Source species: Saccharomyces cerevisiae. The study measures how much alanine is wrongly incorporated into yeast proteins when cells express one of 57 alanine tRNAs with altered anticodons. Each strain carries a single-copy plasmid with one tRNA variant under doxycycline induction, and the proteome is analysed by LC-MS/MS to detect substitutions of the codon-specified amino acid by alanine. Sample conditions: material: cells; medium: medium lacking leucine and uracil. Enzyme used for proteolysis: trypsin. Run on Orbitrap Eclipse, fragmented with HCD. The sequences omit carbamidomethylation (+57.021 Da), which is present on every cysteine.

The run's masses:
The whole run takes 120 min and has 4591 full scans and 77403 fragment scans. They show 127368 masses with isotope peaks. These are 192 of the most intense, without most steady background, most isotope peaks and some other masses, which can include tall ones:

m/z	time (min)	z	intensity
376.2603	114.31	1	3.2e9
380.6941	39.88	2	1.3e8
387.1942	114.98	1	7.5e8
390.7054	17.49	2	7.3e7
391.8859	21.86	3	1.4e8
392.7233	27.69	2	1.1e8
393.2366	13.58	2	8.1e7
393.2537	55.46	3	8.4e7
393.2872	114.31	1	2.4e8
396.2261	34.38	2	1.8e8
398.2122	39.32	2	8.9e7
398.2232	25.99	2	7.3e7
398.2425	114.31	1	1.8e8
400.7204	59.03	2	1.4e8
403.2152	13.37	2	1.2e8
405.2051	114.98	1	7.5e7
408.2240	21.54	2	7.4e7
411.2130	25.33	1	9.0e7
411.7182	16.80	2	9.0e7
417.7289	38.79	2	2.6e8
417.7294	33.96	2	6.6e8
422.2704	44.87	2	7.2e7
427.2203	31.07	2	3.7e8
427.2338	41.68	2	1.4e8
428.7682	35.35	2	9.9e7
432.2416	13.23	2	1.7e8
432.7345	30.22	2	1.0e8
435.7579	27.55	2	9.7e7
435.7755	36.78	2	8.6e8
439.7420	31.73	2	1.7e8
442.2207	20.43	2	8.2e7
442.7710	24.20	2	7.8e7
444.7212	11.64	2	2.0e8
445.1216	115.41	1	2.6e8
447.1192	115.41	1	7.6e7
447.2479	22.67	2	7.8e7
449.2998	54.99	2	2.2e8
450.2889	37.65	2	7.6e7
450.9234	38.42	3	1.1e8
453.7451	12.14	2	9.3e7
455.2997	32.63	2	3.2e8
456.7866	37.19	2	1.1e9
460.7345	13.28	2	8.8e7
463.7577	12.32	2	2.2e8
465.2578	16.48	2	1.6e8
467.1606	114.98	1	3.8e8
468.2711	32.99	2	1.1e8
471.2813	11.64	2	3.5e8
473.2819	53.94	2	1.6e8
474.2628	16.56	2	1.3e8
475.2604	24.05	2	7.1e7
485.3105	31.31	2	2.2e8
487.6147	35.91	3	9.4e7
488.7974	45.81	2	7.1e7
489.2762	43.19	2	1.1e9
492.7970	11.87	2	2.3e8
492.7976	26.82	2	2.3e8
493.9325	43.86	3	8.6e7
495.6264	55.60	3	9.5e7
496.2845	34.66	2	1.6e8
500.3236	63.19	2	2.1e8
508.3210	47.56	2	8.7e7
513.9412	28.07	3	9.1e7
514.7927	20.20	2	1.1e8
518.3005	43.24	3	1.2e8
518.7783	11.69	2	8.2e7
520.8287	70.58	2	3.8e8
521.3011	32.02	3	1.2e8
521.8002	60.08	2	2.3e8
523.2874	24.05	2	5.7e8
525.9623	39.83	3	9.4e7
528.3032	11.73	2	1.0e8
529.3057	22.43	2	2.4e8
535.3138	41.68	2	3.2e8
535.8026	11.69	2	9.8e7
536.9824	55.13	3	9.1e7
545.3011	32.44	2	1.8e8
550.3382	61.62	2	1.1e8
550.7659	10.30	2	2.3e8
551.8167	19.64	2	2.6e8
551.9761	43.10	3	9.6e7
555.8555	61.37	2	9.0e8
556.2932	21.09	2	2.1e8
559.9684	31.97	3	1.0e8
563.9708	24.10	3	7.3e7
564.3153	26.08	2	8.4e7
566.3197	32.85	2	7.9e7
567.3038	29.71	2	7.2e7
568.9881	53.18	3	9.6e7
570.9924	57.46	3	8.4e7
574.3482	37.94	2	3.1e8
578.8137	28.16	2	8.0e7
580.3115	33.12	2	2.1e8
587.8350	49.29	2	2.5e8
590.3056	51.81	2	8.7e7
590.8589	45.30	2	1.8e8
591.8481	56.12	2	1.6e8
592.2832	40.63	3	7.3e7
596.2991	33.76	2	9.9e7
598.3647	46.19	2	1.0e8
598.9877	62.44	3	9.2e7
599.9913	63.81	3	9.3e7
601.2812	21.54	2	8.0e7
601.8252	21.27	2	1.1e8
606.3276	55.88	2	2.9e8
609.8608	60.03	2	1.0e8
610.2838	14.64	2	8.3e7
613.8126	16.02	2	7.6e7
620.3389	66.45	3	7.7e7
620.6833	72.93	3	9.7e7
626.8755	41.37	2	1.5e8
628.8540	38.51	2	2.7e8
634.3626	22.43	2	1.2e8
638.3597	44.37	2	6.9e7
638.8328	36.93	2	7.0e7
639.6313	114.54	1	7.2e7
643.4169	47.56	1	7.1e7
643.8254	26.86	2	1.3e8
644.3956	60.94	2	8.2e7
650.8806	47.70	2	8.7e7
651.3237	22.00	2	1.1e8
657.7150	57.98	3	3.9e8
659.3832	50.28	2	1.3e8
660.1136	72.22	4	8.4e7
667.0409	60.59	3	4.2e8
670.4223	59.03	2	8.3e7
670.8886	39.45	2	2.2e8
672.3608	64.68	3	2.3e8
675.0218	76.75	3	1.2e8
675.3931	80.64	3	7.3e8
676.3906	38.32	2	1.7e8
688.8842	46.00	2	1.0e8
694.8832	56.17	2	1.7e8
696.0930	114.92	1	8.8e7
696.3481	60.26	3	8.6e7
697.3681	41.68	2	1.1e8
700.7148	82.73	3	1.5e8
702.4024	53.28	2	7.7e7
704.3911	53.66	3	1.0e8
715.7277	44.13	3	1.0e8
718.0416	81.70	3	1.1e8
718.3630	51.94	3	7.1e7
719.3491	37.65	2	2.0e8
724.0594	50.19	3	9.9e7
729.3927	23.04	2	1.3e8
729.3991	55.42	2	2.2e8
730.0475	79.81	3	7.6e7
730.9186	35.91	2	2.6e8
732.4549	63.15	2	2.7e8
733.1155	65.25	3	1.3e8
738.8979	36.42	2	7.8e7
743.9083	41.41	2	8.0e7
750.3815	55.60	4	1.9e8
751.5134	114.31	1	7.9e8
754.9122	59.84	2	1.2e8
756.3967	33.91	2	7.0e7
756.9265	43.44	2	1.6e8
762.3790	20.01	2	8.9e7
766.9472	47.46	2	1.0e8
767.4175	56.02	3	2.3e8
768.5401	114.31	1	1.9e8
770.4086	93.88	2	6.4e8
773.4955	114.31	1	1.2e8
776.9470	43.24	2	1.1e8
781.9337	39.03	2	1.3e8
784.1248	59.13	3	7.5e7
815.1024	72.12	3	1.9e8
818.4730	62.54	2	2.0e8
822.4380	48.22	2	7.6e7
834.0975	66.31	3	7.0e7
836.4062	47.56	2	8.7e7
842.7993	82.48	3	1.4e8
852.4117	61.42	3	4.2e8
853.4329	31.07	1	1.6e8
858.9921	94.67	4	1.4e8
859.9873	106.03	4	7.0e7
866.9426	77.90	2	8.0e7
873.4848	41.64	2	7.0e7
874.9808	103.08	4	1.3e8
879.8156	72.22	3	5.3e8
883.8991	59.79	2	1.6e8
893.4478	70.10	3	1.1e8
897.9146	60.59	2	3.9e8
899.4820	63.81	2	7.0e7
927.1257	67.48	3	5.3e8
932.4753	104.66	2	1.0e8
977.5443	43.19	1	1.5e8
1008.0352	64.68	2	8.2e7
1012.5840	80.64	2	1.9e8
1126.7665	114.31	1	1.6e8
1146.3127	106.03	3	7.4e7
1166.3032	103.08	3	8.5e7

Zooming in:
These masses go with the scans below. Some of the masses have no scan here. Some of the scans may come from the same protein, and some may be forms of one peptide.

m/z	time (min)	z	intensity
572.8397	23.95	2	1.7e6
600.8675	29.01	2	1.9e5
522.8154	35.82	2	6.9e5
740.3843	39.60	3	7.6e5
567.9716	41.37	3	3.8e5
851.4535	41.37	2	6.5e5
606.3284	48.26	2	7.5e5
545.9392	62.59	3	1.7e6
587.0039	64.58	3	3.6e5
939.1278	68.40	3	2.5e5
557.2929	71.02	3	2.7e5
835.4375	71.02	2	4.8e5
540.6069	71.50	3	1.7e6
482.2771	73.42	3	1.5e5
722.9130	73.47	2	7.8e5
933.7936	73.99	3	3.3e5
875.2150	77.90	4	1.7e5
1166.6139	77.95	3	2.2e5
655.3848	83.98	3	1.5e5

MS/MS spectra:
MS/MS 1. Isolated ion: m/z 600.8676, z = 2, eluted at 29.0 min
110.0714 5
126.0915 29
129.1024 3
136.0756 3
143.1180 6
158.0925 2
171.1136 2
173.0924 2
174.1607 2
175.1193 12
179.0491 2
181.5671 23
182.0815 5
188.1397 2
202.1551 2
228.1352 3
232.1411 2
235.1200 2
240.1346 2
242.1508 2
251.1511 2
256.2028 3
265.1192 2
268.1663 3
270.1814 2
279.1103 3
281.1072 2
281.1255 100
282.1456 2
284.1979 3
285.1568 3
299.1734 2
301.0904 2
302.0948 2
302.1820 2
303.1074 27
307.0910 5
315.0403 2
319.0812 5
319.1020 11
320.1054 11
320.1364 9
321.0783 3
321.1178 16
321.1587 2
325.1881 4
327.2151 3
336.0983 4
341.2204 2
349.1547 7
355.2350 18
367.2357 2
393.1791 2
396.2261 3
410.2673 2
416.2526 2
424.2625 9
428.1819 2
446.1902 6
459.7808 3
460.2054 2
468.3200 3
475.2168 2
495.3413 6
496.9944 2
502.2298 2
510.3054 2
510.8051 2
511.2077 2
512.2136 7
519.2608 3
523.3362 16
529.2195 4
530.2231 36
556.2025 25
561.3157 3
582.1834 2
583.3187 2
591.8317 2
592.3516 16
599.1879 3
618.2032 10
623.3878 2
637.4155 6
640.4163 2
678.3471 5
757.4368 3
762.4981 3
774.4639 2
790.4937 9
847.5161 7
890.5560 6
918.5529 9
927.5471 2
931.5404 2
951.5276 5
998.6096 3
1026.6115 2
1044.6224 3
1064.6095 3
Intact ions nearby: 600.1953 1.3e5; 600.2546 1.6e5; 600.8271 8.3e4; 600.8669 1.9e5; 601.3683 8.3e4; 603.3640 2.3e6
Assignments:
175.1193 y1 +R
640.4163 y5
931.5404 y7 +YQ
1044.6224 y8 +L
561.3157 b4
757.4368 b6 +PV
927.5471 b7 +K(+42.01)
1026.6115 b8 +V
158.0925 y1-NH3
623.3878 y5-NH3
592.3516 p-NH3²⁺
126.0915 immonium K(ac)-NH3
136.0756 immonium Y
143.1180 immonium K(ac)
Call: RLYQPVK(+42.01)VR
Estimated probability: 0.75
From: Glycerol-3-phosphate O-acyltransferase 2 (GPT2, P36148), if the peptide is right

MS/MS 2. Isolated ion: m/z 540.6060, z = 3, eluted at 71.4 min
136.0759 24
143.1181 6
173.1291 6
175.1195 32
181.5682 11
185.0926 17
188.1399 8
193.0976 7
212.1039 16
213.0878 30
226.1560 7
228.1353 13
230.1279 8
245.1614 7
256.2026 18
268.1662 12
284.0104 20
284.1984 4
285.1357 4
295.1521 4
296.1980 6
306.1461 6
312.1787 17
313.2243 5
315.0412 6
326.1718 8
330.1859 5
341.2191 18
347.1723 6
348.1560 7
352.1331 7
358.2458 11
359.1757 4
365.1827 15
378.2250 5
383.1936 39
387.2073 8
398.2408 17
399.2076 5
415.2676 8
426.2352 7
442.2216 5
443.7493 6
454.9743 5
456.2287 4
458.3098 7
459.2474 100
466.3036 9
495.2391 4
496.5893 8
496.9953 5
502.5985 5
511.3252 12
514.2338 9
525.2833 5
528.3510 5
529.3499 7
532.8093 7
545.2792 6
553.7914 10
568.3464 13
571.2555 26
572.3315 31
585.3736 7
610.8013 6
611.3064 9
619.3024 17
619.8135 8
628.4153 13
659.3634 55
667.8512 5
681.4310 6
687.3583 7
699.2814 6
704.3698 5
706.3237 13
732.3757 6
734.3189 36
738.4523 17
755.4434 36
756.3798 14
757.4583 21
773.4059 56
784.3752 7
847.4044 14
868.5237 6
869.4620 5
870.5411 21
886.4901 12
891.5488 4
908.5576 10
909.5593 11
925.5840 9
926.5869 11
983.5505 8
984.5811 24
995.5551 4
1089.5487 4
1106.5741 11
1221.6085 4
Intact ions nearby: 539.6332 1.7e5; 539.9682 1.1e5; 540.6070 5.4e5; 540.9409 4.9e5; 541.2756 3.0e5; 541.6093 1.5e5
Assignments:
175.1195 y1 +R
312.1787 y2 +H
459.2474 y3 +F
230.1279 y3²⁺
572.3315 y4 +I
659.3634 y5 +S
330.1859 y5²⁺
773.4059 y6 +N
387.2073 y6²⁺
886.4901 y7 +L
443.7493 y7²⁺
525.2833 y8²⁺ +Y
1106.5741 y9 +G
553.7914 y9²⁺
704.3698 y11²⁺ +K(+42.01)M
213.0878 b2 +DP
383.1936 b3 +K(+42.01)
514.2338 b4 +M
571.2555 b5 +G
734.3189 b6 +Y
847.4044 b7 +L
295.1521 y2-NH3
442.2216 y3-NH3
756.3798 y6-NH3
869.4620 y7-NH3
1089.5487 y9-NH3
545.2792 y9-NH3²⁺
610.8013 y10-NH3²⁺
365.1827 b3-H2O
185.0926 a2
706.3237 a6
228.1353 LN internal
268.1662 PK(+42.01) internal
285.1357 FH internal
352.1331 MGY internal
359.1757 K(+42.01)MG internal
399.2076 PK(+42.01)M internal
456.2287 PK(+42.01)MG internal
732.3757 PK(+42.01)MGYL internal
136.0759 immonium Y
143.1181 immonium K(ac)
Call: DPK(+42.01)MGYLNSIFHR
Estimated probability: 0.90
Lower-ranked matches: (+42.01)-DPKMGYLNSIFHR [0.10]
The site of the modification is ambiguous.
From: Peptidyl-prolyl cis-trans isomerase D (CPR5, P35176)

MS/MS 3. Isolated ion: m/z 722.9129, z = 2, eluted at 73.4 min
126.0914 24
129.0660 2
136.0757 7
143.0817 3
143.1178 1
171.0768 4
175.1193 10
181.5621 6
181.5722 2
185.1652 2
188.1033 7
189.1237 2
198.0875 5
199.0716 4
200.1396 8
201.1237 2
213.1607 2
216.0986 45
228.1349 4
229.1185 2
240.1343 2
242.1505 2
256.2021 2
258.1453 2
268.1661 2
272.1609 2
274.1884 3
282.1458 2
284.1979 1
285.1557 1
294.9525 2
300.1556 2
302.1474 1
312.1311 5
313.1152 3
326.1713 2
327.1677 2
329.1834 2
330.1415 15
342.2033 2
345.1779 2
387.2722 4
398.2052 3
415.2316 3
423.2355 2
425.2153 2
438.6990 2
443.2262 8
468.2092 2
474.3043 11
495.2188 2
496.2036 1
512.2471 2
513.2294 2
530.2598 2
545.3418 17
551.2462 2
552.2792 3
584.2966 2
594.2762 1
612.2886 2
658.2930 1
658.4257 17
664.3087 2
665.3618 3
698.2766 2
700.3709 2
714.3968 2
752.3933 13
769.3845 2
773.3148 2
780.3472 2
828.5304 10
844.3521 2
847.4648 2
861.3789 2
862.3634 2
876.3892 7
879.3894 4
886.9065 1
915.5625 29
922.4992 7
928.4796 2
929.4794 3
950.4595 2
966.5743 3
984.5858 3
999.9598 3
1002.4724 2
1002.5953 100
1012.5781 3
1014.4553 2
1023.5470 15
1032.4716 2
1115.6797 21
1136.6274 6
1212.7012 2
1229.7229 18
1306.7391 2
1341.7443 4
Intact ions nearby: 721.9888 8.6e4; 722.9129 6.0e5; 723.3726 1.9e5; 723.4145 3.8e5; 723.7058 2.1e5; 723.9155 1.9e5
Assignments:
175.1193 y1 +R
274.1884 y2 +V
387.2722 y3 +L
474.3043 y4 +S
545.3418 y5 +A
658.4257 y6 +I
828.5304 y7 +K(+42.01)
915.5625 y8 +S
1002.5953 y9 +S
1115.6797 y10 +I
1229.7229 y11 +N
216.0986 b2 +NT
330.1415 b3 +N
443.2262 b4 +I
530.2598 b5 +S
984.5858 y9-H2O
1212.7012 y11-NH3
198.0875 b2-H2O
199.0716 b2-NH3
312.1311 b3-H2O
313.1152 b3-NH3
425.2153 b4-H2O
512.2471 b5-H2O
513.2294 b5-NH3
769.3845 b7-H2O
188.1033 a2
302.1474 a3
415.2316 a4
714.3968 p-NH3²⁺
185.1652 LV-CO internal
200.1396 NI-CO internal
201.1237 IS internal
213.1607 LV internal
228.1349 NI internal
240.1343 SK(+42.01)-H2O internal
256.2021 K(+42.01)I-CO internal
258.1453 SK(+42.01) internal
272.1609 IAS internal
284.1979 K(+42.01)I internal
327.1677 SSK(+42.01)-H2O internal
329.1834 TNI internal
345.1779 SSK(+42.01) internal
126.0914 immonium K(ac)-NH3
143.1178 immonium K(ac)
Call: NTNISSK(+42.01)IASLVR
Estimated probability: 0.99
From: Glycerol-3-phosphate O-acyltransferase 2 (GPT2, P36148)

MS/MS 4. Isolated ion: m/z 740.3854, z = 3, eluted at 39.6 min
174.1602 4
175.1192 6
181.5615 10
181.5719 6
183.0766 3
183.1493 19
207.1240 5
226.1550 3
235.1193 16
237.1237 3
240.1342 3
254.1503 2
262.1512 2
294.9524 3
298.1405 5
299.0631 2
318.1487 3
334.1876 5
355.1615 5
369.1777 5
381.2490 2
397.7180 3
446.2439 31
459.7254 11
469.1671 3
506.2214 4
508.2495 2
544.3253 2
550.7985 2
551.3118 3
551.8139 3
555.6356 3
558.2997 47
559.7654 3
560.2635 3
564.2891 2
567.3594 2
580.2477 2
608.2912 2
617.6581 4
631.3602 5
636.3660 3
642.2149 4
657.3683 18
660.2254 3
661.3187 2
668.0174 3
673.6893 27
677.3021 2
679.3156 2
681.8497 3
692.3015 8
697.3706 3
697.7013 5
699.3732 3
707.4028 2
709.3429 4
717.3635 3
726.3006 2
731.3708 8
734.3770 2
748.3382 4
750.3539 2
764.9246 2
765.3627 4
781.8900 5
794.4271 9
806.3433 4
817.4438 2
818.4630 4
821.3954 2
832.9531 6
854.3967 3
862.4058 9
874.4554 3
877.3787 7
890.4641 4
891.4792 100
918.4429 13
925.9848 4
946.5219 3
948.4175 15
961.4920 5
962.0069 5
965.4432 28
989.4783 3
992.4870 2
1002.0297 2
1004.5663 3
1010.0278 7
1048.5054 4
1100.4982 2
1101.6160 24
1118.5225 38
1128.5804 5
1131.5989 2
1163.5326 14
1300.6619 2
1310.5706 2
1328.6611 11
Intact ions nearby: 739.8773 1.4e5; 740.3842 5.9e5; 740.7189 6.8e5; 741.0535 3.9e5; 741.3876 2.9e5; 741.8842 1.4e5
Assignments:
175.1192 y1 +R
262.1512 y2 +S
558.2997 y5 +PQA
657.3683 y6 +V
794.4271 y7 +H
397.7180 y7²⁺
891.4792 y8 +P
446.2439 y8²⁺
1004.5663 y9 +I
1101.6160 y10 +P
551.3118 y10²⁺
636.3660 y11²⁺ +K(+42.01)
707.4028 y13²⁺ +AA
832.9531 y15²⁺ +HN
890.4641 y16²⁺ +D
925.9848 y17²⁺ +A
1010.0278 y19²⁺ +PA
673.6893 y19³⁺
697.3706 y20³⁺ +A
298.1405 b3 +(+42.01)-SAP
369.1777 b4 +A
692.3015 b7 +ADH
806.3433 b8 +N
877.3787 b9 +A
948.4175 b10 +A
1118.5225 b11 +K(+42.01)
559.7654 b11²⁺
608.2912 b12²⁺ +P
1328.6611 b13 +I
781.8900 b15²⁺ +PH
874.4554 y8-NH3
183.0766 b2-H2O
1300.6619 a13
734.3770 p-H2O³⁺
207.1240 PH-CO internal
235.1193 PH internal
240.1342 APA internal
334.1876 PHV internal
355.1615 PAAD internal
381.2490 K(+42.01)PI internal
544.3253 PIPHV internal
551.8139 y10²⁺ isotope
560.2635 b11²⁺ isotope
697.7013 y20³⁺ isotope
Call: (+42.01)-SAPAADHNAAK(+42.01)PIPHVPQASR
Estimated probability: 0.99
From: Glycerol-3-phosphate O-acyltransferase 2 (GPT2, P36148)

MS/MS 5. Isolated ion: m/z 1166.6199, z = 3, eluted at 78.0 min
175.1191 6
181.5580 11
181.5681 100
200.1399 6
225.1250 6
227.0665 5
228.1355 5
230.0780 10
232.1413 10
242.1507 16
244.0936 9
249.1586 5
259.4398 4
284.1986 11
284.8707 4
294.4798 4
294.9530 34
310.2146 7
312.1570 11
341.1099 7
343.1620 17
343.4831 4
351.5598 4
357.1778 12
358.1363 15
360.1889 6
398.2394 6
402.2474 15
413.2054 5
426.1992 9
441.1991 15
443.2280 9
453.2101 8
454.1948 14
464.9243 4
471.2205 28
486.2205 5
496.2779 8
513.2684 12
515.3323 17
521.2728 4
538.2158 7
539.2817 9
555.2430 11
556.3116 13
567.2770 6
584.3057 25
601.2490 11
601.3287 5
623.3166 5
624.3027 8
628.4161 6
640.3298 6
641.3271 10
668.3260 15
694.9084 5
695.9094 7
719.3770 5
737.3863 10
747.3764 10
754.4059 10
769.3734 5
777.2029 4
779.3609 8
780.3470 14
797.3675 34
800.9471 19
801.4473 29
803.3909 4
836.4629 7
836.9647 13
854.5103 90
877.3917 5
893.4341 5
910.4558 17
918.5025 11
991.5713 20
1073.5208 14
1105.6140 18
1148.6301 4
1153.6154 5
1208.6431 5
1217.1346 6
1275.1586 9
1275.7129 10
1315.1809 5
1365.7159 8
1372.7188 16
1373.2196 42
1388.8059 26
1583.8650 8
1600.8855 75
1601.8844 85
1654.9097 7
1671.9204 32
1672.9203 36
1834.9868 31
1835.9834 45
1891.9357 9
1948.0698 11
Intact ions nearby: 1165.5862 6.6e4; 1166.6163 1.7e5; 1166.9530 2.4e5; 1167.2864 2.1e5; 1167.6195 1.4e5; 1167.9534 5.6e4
Assignments:
175.1191 y1 +R
232.1413 y2 +G
402.2474 y3 +K(+42.01)
515.3323 y4 +I
628.4161 y5 +I
854.5103 y7 +PE
991.5713 y8 +H
1105.6140 y9 +N
1275.7129 y10 +K(+42.01)
1388.8059 y11 +L
694.9084 y11²⁺
1600.8855 y13 +PD
800.9471 y13²⁺
1671.9204 y14 +A
836.4629 y14²⁺
1834.9868 y15 +Y
1948.0698 y16 +I
1217.1346 y20²⁺
1372.7188 y23²⁺ +PVD
242.1507 b2 +IQ
357.1778 b3 +D
471.2205 b4 +N
584.3057 b5 +L
754.4059 b6 +K(+42.01)
1583.8650 y13-NH3
1654.9097 y14-NH3
1208.6431 y20-NH3²⁺
1315.1809 y22-H2O²⁺
225.1250 b2-NH3
453.2101 b4-H2O
454.1948 b4-NH3
567.2770 b5-NH3
737.3863 b6-NH3
443.2280 a4
556.3116 a5
200.1399 NL-CO internal
228.1355 NL internal
230.0780 DN internal
244.0936 QD internal
284.1986 LK(+42.01) internal
312.1570 PVD internal
343.1620 DNL internal
358.1363 QDN internal
398.2394 NLK(+42.01) internal
441.1991 PVDE internal
486.2205 ENLE internal
496.2779 PDLK(+42.01) internal
513.2684 DNLK(+42.01) internal
555.2430 PVDEN internal
668.3260 PVDENL internal
747.3764 PDLK(+42.01)NH internal
801.4473 y13²⁺ isotope
836.9647 y14²⁺ isotope
1373.2196 y23²⁺ isotope
1601.8844 y13 isotope
1672.9203 y14 isotope
1835.9834 y15 isotope
Call: IQDNLK(+42.01)PVDENLEIYAPDLK(+42.01)NHPEIIK(+42.01)GR
Estimated probability: 0.90
From: Glycerol-3-phosphate O-acyltransferase 2 (GPT2, P36148)

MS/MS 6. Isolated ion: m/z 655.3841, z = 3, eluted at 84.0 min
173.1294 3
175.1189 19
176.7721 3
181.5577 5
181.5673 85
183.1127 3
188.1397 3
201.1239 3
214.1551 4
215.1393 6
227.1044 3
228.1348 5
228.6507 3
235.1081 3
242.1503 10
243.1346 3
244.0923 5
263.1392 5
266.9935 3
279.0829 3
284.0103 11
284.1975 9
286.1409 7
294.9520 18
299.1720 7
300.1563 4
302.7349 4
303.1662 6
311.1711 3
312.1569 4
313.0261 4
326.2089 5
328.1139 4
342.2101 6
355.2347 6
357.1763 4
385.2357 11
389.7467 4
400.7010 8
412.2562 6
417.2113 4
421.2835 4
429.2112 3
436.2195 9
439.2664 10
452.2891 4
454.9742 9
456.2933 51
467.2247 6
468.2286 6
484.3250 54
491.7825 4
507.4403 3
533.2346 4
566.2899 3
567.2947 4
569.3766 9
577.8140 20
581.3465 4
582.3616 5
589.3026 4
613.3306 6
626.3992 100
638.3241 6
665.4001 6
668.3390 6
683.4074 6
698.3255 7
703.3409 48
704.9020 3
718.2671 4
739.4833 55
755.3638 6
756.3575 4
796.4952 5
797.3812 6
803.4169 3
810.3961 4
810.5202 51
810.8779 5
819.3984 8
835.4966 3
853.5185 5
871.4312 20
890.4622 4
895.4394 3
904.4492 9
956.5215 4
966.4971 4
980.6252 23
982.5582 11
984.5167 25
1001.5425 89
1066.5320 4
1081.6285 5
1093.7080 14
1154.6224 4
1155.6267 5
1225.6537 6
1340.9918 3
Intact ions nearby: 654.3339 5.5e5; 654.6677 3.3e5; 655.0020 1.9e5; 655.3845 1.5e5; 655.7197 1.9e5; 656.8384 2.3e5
Assignments:
175.1189 y1 +R
456.2933 y4 +PAL
228.6507 y4²⁺
569.3766 y5 +I
626.3992 y6 +G
739.4833 y7 +L
810.5202 y8 +A
980.6252 y9 +K(+42.01)
1093.7080 y10 +L
589.3026 b5
703.3409 b6 +N
400.7010 b7²⁺ +P
871.4312 b8 +A
436.2195 b8²⁺
984.5167 b9 +L
1154.6224 b10 +K(+42.01)
577.8140 b10²⁺
1225.6537 b11 +A
613.3306 b11²⁺
342.2101 y3-NH3
439.2664 y4-NH3
966.4971 b9-H2O
956.5215 a9
214.1551 K(+42.01)A-CO internal
242.1503 K(+42.01)A internal
284.1975 LK(+42.01) internal
355.2347 ALK(+42.01) internal
412.2562 K(+42.01)ALG internal
452.2891 PALK(+42.01) internal
533.2346 PGYTN internal
1155.6267 b10 isotope
Call: K(+42.01)PGYTNPALK(+42.01)ALGIPALR
Estimated probability: 0.25
From: Mitochondrial import inner membrane translocase subunit TIM54 (TIM54, P47045), if the peptide is right

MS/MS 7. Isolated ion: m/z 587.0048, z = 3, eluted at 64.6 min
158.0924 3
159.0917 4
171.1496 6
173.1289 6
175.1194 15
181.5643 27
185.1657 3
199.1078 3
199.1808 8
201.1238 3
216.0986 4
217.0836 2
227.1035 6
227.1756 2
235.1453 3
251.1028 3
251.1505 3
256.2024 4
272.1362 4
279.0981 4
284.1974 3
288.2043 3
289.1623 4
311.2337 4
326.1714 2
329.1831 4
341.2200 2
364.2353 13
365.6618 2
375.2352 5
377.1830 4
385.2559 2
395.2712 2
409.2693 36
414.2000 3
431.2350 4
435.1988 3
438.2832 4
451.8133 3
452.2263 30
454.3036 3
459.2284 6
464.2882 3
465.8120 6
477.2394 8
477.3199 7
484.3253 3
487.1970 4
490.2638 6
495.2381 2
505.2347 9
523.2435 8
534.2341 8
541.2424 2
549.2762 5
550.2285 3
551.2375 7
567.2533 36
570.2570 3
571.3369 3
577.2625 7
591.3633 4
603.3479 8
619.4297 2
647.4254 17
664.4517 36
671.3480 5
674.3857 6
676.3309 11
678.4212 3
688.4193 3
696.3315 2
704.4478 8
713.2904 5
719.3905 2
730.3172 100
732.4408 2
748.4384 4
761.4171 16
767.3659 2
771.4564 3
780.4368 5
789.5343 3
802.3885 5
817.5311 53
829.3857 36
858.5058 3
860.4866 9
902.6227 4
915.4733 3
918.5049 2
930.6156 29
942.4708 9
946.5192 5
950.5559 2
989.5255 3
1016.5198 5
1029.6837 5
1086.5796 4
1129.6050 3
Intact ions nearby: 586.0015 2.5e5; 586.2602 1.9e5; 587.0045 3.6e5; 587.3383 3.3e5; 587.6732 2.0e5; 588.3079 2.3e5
Assignments:
175.1194 y1 +R
289.1623 y2 +N
452.2263 y3 +Y
567.2533 y4 +D
730.3172 y5 +Y
365.6618 y5²⁺
829.3857 y6 +V
942.4708 y7 +L
227.1756 b2 +II
364.2353 b3 +H
477.3199 b4 +L
647.4254 b5 +K(+42.01)
817.5311 b6 +K(+42.01)
409.2693 b6²⁺
930.6156 b7 +L
465.8120 b7²⁺
1029.6837 b8 +V
158.0924 y1-NH3
272.1362 y2-NH3
435.1988 y3-NH3
550.2285 y4-NH3
713.2904 y5-NH3
199.1808 a2
619.4297 a5
789.5343 a6
902.6227 a7
251.1028 YD-CO internal
251.1505 IH internal
256.2024 LK(+42.01)-CO internal
279.0981 YD internal
284.1974 LK(+42.01) internal
341.2200 K(+42.01)K(+42.01) internal
454.3036 LK(+42.01)K(+42.01) internal
591.3633 HLK(+42.01)K(+42.01) internal
Call: IIHLK(+42.01)K(+42.01)LVYDYNR
Estimated probability: 0.90
From: Glycerol-3-phosphate O-acyltransferase 2 (GPT2, P36148)

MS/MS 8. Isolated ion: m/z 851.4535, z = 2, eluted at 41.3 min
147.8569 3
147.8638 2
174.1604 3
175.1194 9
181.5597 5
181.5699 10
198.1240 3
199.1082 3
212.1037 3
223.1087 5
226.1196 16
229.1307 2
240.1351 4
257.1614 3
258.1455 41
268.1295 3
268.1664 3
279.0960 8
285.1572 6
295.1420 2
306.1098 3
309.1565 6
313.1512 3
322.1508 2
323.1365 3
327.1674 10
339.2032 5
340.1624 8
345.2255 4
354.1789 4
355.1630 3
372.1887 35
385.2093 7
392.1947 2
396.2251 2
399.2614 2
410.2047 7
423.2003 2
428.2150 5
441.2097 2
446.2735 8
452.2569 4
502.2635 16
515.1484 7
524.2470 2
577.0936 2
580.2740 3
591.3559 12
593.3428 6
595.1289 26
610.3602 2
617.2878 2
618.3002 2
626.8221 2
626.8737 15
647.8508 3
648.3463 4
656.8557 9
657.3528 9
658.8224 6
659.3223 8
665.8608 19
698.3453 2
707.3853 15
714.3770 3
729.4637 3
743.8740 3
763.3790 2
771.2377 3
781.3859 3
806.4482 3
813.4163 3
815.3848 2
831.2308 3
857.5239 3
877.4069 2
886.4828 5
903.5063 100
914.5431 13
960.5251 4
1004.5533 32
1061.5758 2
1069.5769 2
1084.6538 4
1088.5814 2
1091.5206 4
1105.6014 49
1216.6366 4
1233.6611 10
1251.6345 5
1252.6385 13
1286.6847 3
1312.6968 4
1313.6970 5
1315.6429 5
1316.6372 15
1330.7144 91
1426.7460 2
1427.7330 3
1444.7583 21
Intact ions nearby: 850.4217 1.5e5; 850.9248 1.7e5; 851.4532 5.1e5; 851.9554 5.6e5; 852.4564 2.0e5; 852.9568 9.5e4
Assignments:
175.1194 y1 +R
345.2255 y2 +K(+42.01)
446.2735 y3 +T
593.3428 y4 +F
707.3853 y5 +N
806.4482 y6 +V
903.5063 y7 +P
452.2569 y7²⁺
1004.5533 y8 +T
1105.6014 y9 +T
1233.6611 y10 +Q
1330.7144 y11 +P
665.8608 y11²⁺
1444.7583 y12 +N
258.1455 b2 +SK(+42.01)
372.1887 b3 +N
698.3453 b6 +PQT
886.4828 y7-NH3
1088.5814 y9-NH3
1216.6366 y10-NH3
1312.6968 y11-H2O
1313.6970 y11-NH3
656.8557 y11-H2O²⁺
657.3528 y11-NH3²⁺
1426.7460 y12-H2O
1427.7330 y12-NH3
240.1351 b2-H2O
354.1789 b3-H2O
355.1630 b3-NH3
580.2740 b5-NH3
781.3859 b7-H2O
198.1240 PQ-CO internal
199.1082 TP internal
212.1037 NP internal
226.1196 PQ internal
257.1614 K(+42.01)N-CO internal
285.1572 K(+42.01)N internal
309.1565 PQT-H2O internal
327.1674 PQT internal
340.1624 NPQ internal
428.2150 PQTT internal
441.2097 NPQT internal
Call: SK(+42.01)NPQTTPVNFTK(+42.01)R
Estimated probability: 0.90
From: Glycerol-3-phosphate O-acyltransferase 2 (GPT2, P36148)

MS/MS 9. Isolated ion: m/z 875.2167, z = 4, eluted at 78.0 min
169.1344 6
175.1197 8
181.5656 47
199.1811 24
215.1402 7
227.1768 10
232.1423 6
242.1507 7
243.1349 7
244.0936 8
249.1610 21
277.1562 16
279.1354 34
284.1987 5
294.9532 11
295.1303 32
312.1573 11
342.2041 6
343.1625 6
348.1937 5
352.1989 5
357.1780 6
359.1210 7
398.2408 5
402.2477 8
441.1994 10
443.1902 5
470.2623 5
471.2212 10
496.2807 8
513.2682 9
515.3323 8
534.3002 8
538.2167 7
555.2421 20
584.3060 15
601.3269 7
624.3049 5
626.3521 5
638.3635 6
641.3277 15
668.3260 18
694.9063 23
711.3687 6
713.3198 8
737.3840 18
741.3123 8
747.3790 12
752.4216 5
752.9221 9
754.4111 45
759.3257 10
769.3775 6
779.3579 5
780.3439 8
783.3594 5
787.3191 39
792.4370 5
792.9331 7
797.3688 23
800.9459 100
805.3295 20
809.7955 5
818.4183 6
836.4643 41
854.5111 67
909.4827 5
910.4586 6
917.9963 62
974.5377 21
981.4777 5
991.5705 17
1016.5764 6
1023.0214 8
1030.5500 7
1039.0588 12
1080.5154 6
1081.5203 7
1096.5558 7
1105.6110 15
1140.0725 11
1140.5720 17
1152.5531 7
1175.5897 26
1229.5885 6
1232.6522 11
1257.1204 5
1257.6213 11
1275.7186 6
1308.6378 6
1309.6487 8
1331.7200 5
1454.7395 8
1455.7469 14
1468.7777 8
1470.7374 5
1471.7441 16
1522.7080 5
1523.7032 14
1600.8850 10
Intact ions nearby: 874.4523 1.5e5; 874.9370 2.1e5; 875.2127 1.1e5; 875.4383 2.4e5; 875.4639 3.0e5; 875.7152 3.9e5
The same neutral mass as scan 5, in a different charge state and at about the same time. Recurring here: scan 5's y7, y8, y9, y10, y11²⁺, y13, y13²⁺ and y14²⁺.
Assignments:
175.1197 y1 +R
232.1423 y2 +G
402.2477 y3 +K(+42.01)
515.3323 y4 +I
854.5111 y7 +PEI
991.5705 y8 +H
1105.6110 y9 +N
1275.7186 y10 +K(+42.01)
638.3635 y10²⁺
694.9063 y11²⁺ +L
752.4216 y12²⁺ +D
1600.8850 y13 +P
800.9459 y13²⁺
534.3002 y13³⁺
836.4643 y14²⁺ +A
917.9963 y15²⁺ +Y
974.5377 y16²⁺ +I
1039.0588 y17²⁺ +E
242.1507 b2 +IQ
357.1780 b3 +D
471.2212 b4 +N
584.3060 b5 +L
754.4111 b6 +K(+42.01)
1308.6378 b11
711.3687 b12²⁺ +L
792.4370 y13-NH3²⁺
909.4827 y15-NH3²⁺
1030.5500 y17-NH3²⁺
737.3840 b6-NH3
199.1811 II-CO internal
215.1402 LE-CO internal
227.1768 II internal
243.1349 LE internal
244.0936 QD internal
249.1610 IY-CO internal
277.1562 IY internal
284.1987 LK(+42.01) internal
312.1573 PVD internal
343.1625 DNL internal
348.1937 IYA internal
359.1210 DEN internal
398.2408 NLK(+42.01) internal
441.1994 PVDE internal
470.2623 NLEI internal
496.2807 PDLK(+42.01) internal
513.2682 DNLK(+42.01) internal
555.2421 PVDEN internal
668.3260 PVDENL internal
747.3790 PDLK(+42.01)NH internal
752.9221 y12²⁺ isotope
792.9331 y13-NH3²⁺ isotope
1309.6487 b11 isotope
Call: IQDNLK(+42.01)PVDENLEIYAPDLK(+42.01)NHPEIIK(+42.01)GR
Estimated probability: 0.90
From: Glycerol-3-phosphate O-acyltransferase 2 (GPT2, P36148)

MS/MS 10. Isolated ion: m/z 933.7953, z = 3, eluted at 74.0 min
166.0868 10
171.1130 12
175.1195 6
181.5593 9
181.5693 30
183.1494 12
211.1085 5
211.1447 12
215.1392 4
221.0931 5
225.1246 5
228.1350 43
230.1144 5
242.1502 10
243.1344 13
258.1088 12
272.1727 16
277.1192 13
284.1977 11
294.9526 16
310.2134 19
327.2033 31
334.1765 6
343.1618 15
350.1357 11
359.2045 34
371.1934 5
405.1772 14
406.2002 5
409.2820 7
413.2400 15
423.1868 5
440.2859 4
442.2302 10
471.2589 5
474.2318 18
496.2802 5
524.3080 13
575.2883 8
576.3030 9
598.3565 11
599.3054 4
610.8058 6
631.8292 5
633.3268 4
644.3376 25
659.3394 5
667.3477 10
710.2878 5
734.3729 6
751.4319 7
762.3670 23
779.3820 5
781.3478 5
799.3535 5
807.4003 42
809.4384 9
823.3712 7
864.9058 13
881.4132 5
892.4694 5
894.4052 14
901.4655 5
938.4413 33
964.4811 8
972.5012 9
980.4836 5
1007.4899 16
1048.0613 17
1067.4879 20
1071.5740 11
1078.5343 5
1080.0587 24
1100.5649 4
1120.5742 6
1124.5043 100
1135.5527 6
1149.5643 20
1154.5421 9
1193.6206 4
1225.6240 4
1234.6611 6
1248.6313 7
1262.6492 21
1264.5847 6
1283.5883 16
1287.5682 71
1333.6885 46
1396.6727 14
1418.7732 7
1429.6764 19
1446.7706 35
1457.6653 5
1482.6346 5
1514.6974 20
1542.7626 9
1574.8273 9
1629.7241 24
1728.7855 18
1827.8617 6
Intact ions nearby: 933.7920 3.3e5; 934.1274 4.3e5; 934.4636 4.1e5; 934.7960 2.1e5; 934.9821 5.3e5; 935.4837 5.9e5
Assignments:
175.1195 y1 +R
272.1727 y2 +P
359.2045 y3 +S
474.2318 y4 +D
644.3376 y5 +K(+42.01)
807.4003 y6 +Y
938.4413 y7 +M
1067.4879 y8 +E
1124.5043 y9 +G
1287.5682 y10 +Y
1457.6653 y11 +K(+42.01)
1514.6974 y12 +G
1629.7241 y13 +D
1728.7855 y14 +V
864.9058 y14²⁺
1827.8617 y15 +V
171.1130 b2 +AV
284.1977 b3 +L
413.2400 b4 +E
576.3030 b5 +Y
633.3268 b6 +G
762.3670 b7 +E
972.5012 b9 +PI
1071.5740 b10 +V
734.3729 a7
183.1494 PI-CO internal
211.1447 PI internal
215.1392 LE-CO internal
221.0931 YG internal
225.1246 LE-H2O internal
228.1350 GK(+42.01) internal
243.1344 LE internal
310.2134 PIV internal
334.1765 K(+42.01)Y internal
343.1618 DGK(+42.01) internal
350.1357 EYG internal
371.1934 VVDG internal
406.2002 LEY internal
409.2820 PIVV internal
442.2302 VDGK(+42.01) internal
524.3080 PIVVD internal
Call: AVLEYGEPIVVDGK(+42.01)YGEMYK(+42.01)DSPR
Estimated probability: 0.90
From: Glycerol-3-phosphate O-acyltransferase 2 (GPT2, P36148)

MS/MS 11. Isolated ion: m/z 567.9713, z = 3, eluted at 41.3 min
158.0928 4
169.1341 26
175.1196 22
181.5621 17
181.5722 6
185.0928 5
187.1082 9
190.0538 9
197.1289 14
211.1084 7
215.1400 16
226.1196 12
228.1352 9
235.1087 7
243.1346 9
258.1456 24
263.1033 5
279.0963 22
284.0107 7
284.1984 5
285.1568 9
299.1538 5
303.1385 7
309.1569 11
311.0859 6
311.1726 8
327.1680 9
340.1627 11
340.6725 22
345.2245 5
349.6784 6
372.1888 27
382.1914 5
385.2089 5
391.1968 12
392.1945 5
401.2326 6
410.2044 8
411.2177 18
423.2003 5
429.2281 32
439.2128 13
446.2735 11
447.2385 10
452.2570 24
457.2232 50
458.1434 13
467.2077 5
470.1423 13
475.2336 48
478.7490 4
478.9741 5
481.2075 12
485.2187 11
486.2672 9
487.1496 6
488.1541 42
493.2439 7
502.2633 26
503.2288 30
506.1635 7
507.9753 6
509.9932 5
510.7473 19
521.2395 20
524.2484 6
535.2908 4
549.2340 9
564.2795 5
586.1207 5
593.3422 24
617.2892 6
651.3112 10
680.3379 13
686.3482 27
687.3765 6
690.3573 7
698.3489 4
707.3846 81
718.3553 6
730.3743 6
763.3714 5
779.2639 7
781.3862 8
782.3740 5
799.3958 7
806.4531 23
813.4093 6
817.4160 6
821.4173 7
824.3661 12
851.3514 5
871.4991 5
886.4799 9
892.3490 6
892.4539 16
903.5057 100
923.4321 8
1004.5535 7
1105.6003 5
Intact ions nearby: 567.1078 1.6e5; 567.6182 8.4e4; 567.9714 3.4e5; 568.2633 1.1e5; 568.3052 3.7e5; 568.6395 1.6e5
The same neutral mass as scan 8, at another charge and at about the same time. The peaks in common include that scan's y3, y4, y5, y6, y7, y7²⁺, y8 and y9.
Assignments:
175.1196 y1 +R
345.2245 y2 +K(+42.01)
446.2735 y3 +T
593.3422 y4 +F
707.3846 y5 +N
806.4531 y6 +V
903.5057 y7 +P
452.2570 y7²⁺
1004.5535 y8 +T
1105.6003 y9 +T
258.1456 b2 +SK(+42.01)
372.1888 b3 +N
299.1538 b5²⁺ +PQ
698.3489 b6 +T
349.6784 b6²⁺
799.3958 b7 +T
158.0928 y1-NH3
690.3573 y5-NH3
886.4799 y7-NH3
226.1196 b4-H2O²⁺
680.3379 b6-H2O
340.6725 b6-H2O²⁺
781.3862 b7-H2O
782.3740 b7-NH3
391.1968 b7-H2O²⁺
309.1569 PQT-H2O internal
311.1726 PVN internal
327.1680 PQT internal
340.1627 NPQ internal
Call: SK(+42.01)NPQTTPVNFTK(+42.01)R
Estimated probability: 0.85
From: Glycerol-3-phosphate O-acyltransferase 2 (GPT2, P36148)

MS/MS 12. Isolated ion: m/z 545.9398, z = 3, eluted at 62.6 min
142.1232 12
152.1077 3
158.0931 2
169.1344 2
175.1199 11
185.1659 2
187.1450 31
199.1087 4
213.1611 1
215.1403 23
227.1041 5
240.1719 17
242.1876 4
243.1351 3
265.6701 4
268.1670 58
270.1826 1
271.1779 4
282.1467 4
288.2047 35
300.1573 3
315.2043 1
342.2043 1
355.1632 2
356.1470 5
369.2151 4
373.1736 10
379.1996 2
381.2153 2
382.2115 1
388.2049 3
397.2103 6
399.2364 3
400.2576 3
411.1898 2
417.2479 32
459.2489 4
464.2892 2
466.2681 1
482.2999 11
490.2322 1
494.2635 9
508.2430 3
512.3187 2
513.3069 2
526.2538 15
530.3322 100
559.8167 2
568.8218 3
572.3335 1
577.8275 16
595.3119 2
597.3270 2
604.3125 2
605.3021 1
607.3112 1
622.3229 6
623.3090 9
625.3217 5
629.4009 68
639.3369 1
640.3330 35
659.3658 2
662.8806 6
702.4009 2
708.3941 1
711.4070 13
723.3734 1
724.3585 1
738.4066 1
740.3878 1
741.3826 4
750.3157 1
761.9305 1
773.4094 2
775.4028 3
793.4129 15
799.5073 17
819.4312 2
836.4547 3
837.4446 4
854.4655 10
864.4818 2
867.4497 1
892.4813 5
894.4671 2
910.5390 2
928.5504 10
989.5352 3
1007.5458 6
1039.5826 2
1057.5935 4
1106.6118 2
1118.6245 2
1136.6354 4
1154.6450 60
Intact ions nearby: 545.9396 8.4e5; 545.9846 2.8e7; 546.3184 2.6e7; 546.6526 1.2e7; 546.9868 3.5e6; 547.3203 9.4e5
Against scan 2, the neutral mass is about 16.00 Da heavier. The peaks in common include that scan's y1, y3, y4, y5 and y6. Moved by the same mass: scan 2's b6 to 750.3157.
Assignments:
175.1199 y1 +R
459.2489 y3 +FH
572.3335 y4 +I
659.3658 y5 +S
773.4094 y6 +N
750.3157 b6
158.0931 y1-NH3
Call: DPK(+42.01)M(+15.99)GYLNSIFHR
Estimated probability: 0.90
From: Peptidyl-prolyl cis-trans isomerase D (CPR5, P35176)

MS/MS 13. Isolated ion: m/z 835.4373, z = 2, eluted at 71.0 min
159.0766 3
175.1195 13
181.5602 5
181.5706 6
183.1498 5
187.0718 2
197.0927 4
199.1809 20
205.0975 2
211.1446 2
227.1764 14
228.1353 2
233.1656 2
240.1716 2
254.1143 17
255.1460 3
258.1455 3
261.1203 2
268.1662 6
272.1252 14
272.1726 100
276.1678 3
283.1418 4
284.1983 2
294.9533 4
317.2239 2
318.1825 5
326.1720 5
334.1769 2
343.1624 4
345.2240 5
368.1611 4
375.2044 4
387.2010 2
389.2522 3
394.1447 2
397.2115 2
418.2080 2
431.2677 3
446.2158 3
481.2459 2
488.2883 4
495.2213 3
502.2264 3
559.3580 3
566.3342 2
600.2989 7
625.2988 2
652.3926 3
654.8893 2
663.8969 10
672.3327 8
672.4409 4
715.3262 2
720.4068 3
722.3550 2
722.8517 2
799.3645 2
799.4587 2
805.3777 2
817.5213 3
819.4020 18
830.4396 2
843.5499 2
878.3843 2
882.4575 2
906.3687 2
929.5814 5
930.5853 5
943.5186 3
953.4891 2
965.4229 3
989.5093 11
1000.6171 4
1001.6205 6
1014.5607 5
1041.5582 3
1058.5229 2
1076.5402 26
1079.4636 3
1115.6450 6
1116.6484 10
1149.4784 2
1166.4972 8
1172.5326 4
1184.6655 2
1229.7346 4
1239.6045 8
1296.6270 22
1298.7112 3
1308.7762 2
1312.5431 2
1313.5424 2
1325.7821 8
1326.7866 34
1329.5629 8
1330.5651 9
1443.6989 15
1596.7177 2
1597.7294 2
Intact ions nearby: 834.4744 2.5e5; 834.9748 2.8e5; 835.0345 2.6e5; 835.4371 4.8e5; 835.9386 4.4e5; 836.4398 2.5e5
Assignments:
175.1195 y1 +R
272.1726 y2 +P
387.2010 y3 +D
502.2264 y4 +D
672.3327 y5 +K(+42.01)
819.4020 y6 +F
989.5093 y7 +K(+42.01)
1076.5402 y8 +S
1239.6045 y9 +Y
1296.6270 y10 +G
1443.6989 y11 +F
722.3550 y11²⁺
227.1764 b2 +LL
431.2677 b4 +FG
255.1460 y2-NH3
1058.5229 y8-H2O
199.1809 a2
205.0975 FG internal
258.1455 SK(+42.01) internal
318.1825 K(+42.01)F internal
368.1611 FGY internal
481.2459 LFGY internal
488.2883 K(+42.01)FK(+42.01) internal
722.8517 y11²⁺ isotope
Call: LLFGYSK(+42.01)FK(+42.01)DDPR
Estimated probability: 0.90
From: Glycerol-3-phosphate O-acyltransferase 2 (GPT2, P36148)

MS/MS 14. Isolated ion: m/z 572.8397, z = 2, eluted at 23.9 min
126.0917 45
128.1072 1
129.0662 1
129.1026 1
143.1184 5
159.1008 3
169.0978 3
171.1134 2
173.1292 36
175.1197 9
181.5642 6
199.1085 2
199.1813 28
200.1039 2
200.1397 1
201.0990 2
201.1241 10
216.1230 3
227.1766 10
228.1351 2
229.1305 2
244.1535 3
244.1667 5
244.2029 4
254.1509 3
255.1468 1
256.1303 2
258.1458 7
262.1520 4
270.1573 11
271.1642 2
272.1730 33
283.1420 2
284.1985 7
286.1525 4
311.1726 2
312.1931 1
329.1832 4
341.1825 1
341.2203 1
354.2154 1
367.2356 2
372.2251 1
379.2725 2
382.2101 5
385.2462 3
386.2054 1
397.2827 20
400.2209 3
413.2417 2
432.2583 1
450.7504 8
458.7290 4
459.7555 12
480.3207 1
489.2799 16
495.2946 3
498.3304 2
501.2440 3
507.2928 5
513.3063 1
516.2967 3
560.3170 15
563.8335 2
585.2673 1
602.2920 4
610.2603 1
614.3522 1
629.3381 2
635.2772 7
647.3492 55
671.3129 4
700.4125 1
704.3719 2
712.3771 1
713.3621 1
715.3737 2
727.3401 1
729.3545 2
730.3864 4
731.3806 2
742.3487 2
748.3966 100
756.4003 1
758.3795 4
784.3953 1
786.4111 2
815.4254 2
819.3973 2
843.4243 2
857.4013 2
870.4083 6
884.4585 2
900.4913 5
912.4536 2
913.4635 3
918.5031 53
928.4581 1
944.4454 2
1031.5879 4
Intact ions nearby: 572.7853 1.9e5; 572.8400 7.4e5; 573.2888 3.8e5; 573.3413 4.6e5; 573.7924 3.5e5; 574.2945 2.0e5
Assignments:
175.1197 y1 +R
262.1520 y2 +S
432.2583 y3 +K(+42.01)
489.2799 y4 +G
560.3170 y5 +A
647.3492 y6 +S
748.3966 y7 +T
918.5031 y8 +K(+42.01)
459.7555 y8²⁺
1031.5879 y9 +L
516.2967 y9²⁺
227.1766 b2 +LL
397.2827 b3 +K(+42.01)
498.3304 b4 +T
629.3381 y6-H2O
730.3864 y7-H2O
900.4913 y8-H2O
450.7504 y8-H2O²⁺
507.2928 y9-H2O²⁺
379.2725 b3-H2O
480.3207 b4-H2O
199.1813 a2
563.8335 p-H2O²⁺
129.0662 AG internal
200.1397 GK(+42.01)-CO internal
228.1351 GK(+42.01) internal
258.1458 K(+42.01)S internal
284.1985 LK(+42.01) internal
367.2356 LK(+42.01)T-H2O internal
385.2462 LK(+42.01)T internal
386.2054 SAGK(+42.01) internal
126.0917 immonium K(ac)-NH3
143.1184 immonium K(ac)
Call: LLK(+42.01)TSAGK(+42.01)SR
Estimated probability: 0.90
From: Glycerol-3-phosphate O-acyltransferase 2 (GPT2, P36148)

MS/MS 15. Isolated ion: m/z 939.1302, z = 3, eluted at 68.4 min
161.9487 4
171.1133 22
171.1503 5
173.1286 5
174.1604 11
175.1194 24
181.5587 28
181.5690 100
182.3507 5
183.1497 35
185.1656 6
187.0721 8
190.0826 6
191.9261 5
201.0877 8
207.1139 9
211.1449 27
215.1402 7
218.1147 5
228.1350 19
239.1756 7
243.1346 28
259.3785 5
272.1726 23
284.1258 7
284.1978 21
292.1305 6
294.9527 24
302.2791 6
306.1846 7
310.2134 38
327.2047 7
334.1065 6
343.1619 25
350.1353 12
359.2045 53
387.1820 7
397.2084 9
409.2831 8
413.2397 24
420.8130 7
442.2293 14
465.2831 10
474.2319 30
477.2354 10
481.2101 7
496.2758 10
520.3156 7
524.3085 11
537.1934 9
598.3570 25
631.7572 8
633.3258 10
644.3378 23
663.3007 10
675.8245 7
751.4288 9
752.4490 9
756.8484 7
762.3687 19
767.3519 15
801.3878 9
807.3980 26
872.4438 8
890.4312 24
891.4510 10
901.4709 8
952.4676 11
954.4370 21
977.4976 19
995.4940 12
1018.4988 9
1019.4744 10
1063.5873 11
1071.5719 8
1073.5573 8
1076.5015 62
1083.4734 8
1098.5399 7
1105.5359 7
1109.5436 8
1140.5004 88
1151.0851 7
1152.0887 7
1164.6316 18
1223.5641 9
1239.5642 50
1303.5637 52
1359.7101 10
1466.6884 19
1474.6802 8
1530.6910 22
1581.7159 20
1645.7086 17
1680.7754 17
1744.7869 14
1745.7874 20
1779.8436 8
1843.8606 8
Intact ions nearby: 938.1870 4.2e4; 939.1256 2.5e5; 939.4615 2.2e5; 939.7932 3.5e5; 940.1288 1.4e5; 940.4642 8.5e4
Compared with scan 10, the neutral mass is about 16.00 Da heavier. Recurring here: scan 10's b7, b10, y1, y2, y3, y4, y5 and y6. Moved by the same mass: scan 10's y7 to 954.4370, y8 to 1083.4734, y9 to 1140.5004, y10 to 1303.5637, y12 to 1530.6910.
Assignments:
175.1194 y1 +R
272.1726 y2 +P
359.2045 y3 +S
474.2319 y4 +D
644.3378 y5 +K(+42.01)
807.3980 y6 +Y
954.4370 y7 +M(+15.99)
1083.4734 y8 +E
1140.5004 y9 +G
1303.5637 y10 +Y
1530.6910 y12 +GK(+42.01)
1645.7086 y13 +D
1744.7869 y14 +V
1843.8606 y15 +V
171.1133 b2 +AV
284.1978 b3 +L
413.2397 b4 +E
633.3258 b6 +YG
762.3687 b7 +E
1071.5719 b10 +PIV
1019.4744 y8-CH4SO
1076.5015 y9-CH4SO
1239.5642 y10-CH4SO
1466.6884 y12-CH4SO
756.8484 y12-H2O²⁺
1581.7159 y13-CH4SO
1018.4988 y17-H2O²⁺
284.1258 GEP internal
310.2134 PIV internal
334.1065 GEM(+15.99) internal
343.1619 DGK(+42.01) internal
350.1353 EYG internal
397.2084 GEPI internal
409.2831 PIVV internal
442.2293 VDGK(+42.01) internal
481.2101 M(+15.99)YK(+42.01) internal
524.3085 PIVVD internal
1745.7874 y14 isotope
Call: AVLEYGEPIVVDGK(+42.01)YGEM(+15.99)YK(+42.01)DSPR
Estimated probability: 0.90
From: Glycerol-3-phosphate O-acyltransferase 2 (GPT2, P36148)

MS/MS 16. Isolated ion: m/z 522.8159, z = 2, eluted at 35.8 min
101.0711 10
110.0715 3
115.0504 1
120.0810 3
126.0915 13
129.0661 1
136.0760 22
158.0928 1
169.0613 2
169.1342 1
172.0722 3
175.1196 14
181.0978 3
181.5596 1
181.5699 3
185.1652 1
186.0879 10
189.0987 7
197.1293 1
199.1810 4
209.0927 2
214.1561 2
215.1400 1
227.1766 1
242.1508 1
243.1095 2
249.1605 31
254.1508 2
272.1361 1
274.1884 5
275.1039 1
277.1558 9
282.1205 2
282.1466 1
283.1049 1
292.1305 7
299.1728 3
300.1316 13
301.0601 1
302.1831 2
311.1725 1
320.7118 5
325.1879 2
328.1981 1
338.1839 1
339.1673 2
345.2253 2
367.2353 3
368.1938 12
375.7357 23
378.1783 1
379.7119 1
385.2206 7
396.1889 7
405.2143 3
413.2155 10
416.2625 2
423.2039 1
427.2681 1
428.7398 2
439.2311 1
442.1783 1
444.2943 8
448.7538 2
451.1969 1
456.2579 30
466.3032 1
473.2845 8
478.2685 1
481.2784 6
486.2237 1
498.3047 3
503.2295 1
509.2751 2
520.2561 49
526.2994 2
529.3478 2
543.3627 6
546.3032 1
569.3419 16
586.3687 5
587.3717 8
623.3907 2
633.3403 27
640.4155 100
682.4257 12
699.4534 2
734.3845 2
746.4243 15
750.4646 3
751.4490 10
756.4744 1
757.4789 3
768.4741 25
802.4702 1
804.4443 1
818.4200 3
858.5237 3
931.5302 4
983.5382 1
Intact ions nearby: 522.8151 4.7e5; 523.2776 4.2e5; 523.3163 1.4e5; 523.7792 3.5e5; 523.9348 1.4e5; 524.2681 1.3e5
Assignments:
175.1196 y1 +R
274.1884 y2 +V
444.2943 y3 +K(+42.01)
543.3627 y4 +V
640.4155 y5 +P
320.7118 y5²⁺
768.4741 y6 +Q
931.5302 y7 +Y
277.1558 b2 +LY
405.2143 b3 +Q
158.0928 y1-NH3
427.2681 y3-NH3
623.3907 y5-NH3
751.4490 y6-NH3
249.1605 a2
325.1879 QPV internal
367.2353 PVK(+42.01) internal
466.3032 PVK(+42.01)V internal
101.0711 immonium Q
126.0915 immonium K(ac)-NH3
136.0760 immonium Y
Call: LYQPVK(+42.01)VR
Estimated probability: 0.99
From: Glycerol-3-phosphate O-acyltransferase 2 (GPT2, P36148)

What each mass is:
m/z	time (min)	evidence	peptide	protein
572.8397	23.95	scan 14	LLK(+42.01)TSAGK(+42.01)SR	GPT2
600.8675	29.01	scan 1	RLYQPVK(+42.01)VR (uncertain)	GPT2, if the peptide is right
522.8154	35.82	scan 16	LYQPVK(+42.01)VR	GPT2
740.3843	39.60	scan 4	(+42.01)-SAPAADHNAAK(+42.01)PIPHVPQASR	GPT2
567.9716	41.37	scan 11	SK(+42.01)NPQTTPVNFTK(+42.01)R	GPT2
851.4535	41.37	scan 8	SK(+42.01)NPQTTPVNFTK(+42.01)R	GPT2
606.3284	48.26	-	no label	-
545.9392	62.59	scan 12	DPK(+42.01)M(+15.99)GYLNSIFHR	CPR5
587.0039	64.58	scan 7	IIHLK(+42.01)K(+42.01)LVYDYNR	GPT2
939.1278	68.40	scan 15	AVLEYGEPIVVDGK(+42.01)YGEM(+15.99)YK(+42.01)DSPR	GPT2
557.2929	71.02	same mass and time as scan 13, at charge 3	LLFGYSK(+42.01)FK(+42.01)DDPR	GPT2
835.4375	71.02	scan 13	LLFGYSK(+42.01)FK(+42.01)DDPR	GPT2
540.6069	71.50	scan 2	DPK(+42.01)MGYLNSIFHR (site uncertain)	CPR5
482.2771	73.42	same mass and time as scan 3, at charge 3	NTNISSK(+42.01)IASLVR	GPT2
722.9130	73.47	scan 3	NTNISSK(+42.01)IASLVR	GPT2
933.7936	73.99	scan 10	AVLEYGEPIVVDGK(+42.01)YGEMYK(+42.01)DSPR	GPT2
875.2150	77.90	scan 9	IQDNLK(+42.01)PVDENLEIYAPDLK(+42.01)NHPEIIK(+42.01)GR	GPT2
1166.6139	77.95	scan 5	IQDNLK(+42.01)PVDENLEIYAPDLK(+42.01)NHPEIIK(+42.01)GR	GPT2
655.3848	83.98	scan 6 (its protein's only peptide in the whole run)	K(+42.01)PGYTNPALK(+42.01)ALGIPALR (only a guess)	TIM54, if the peptide is right (rests on one peptide)

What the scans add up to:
- Scans 3, 4, 5, 7, 8, 9, 10, 11, 13, 14, 15 and 16: 9 peptides of Glycerol-3-phosphate O-acyltransferase 2 (GPT2, P36148). These scans cover residues 2-22, 96-105, 138-180, 311-334, 370-377, 390-415 and 722-734 of its 743 residues. Scan 1 may belong here too.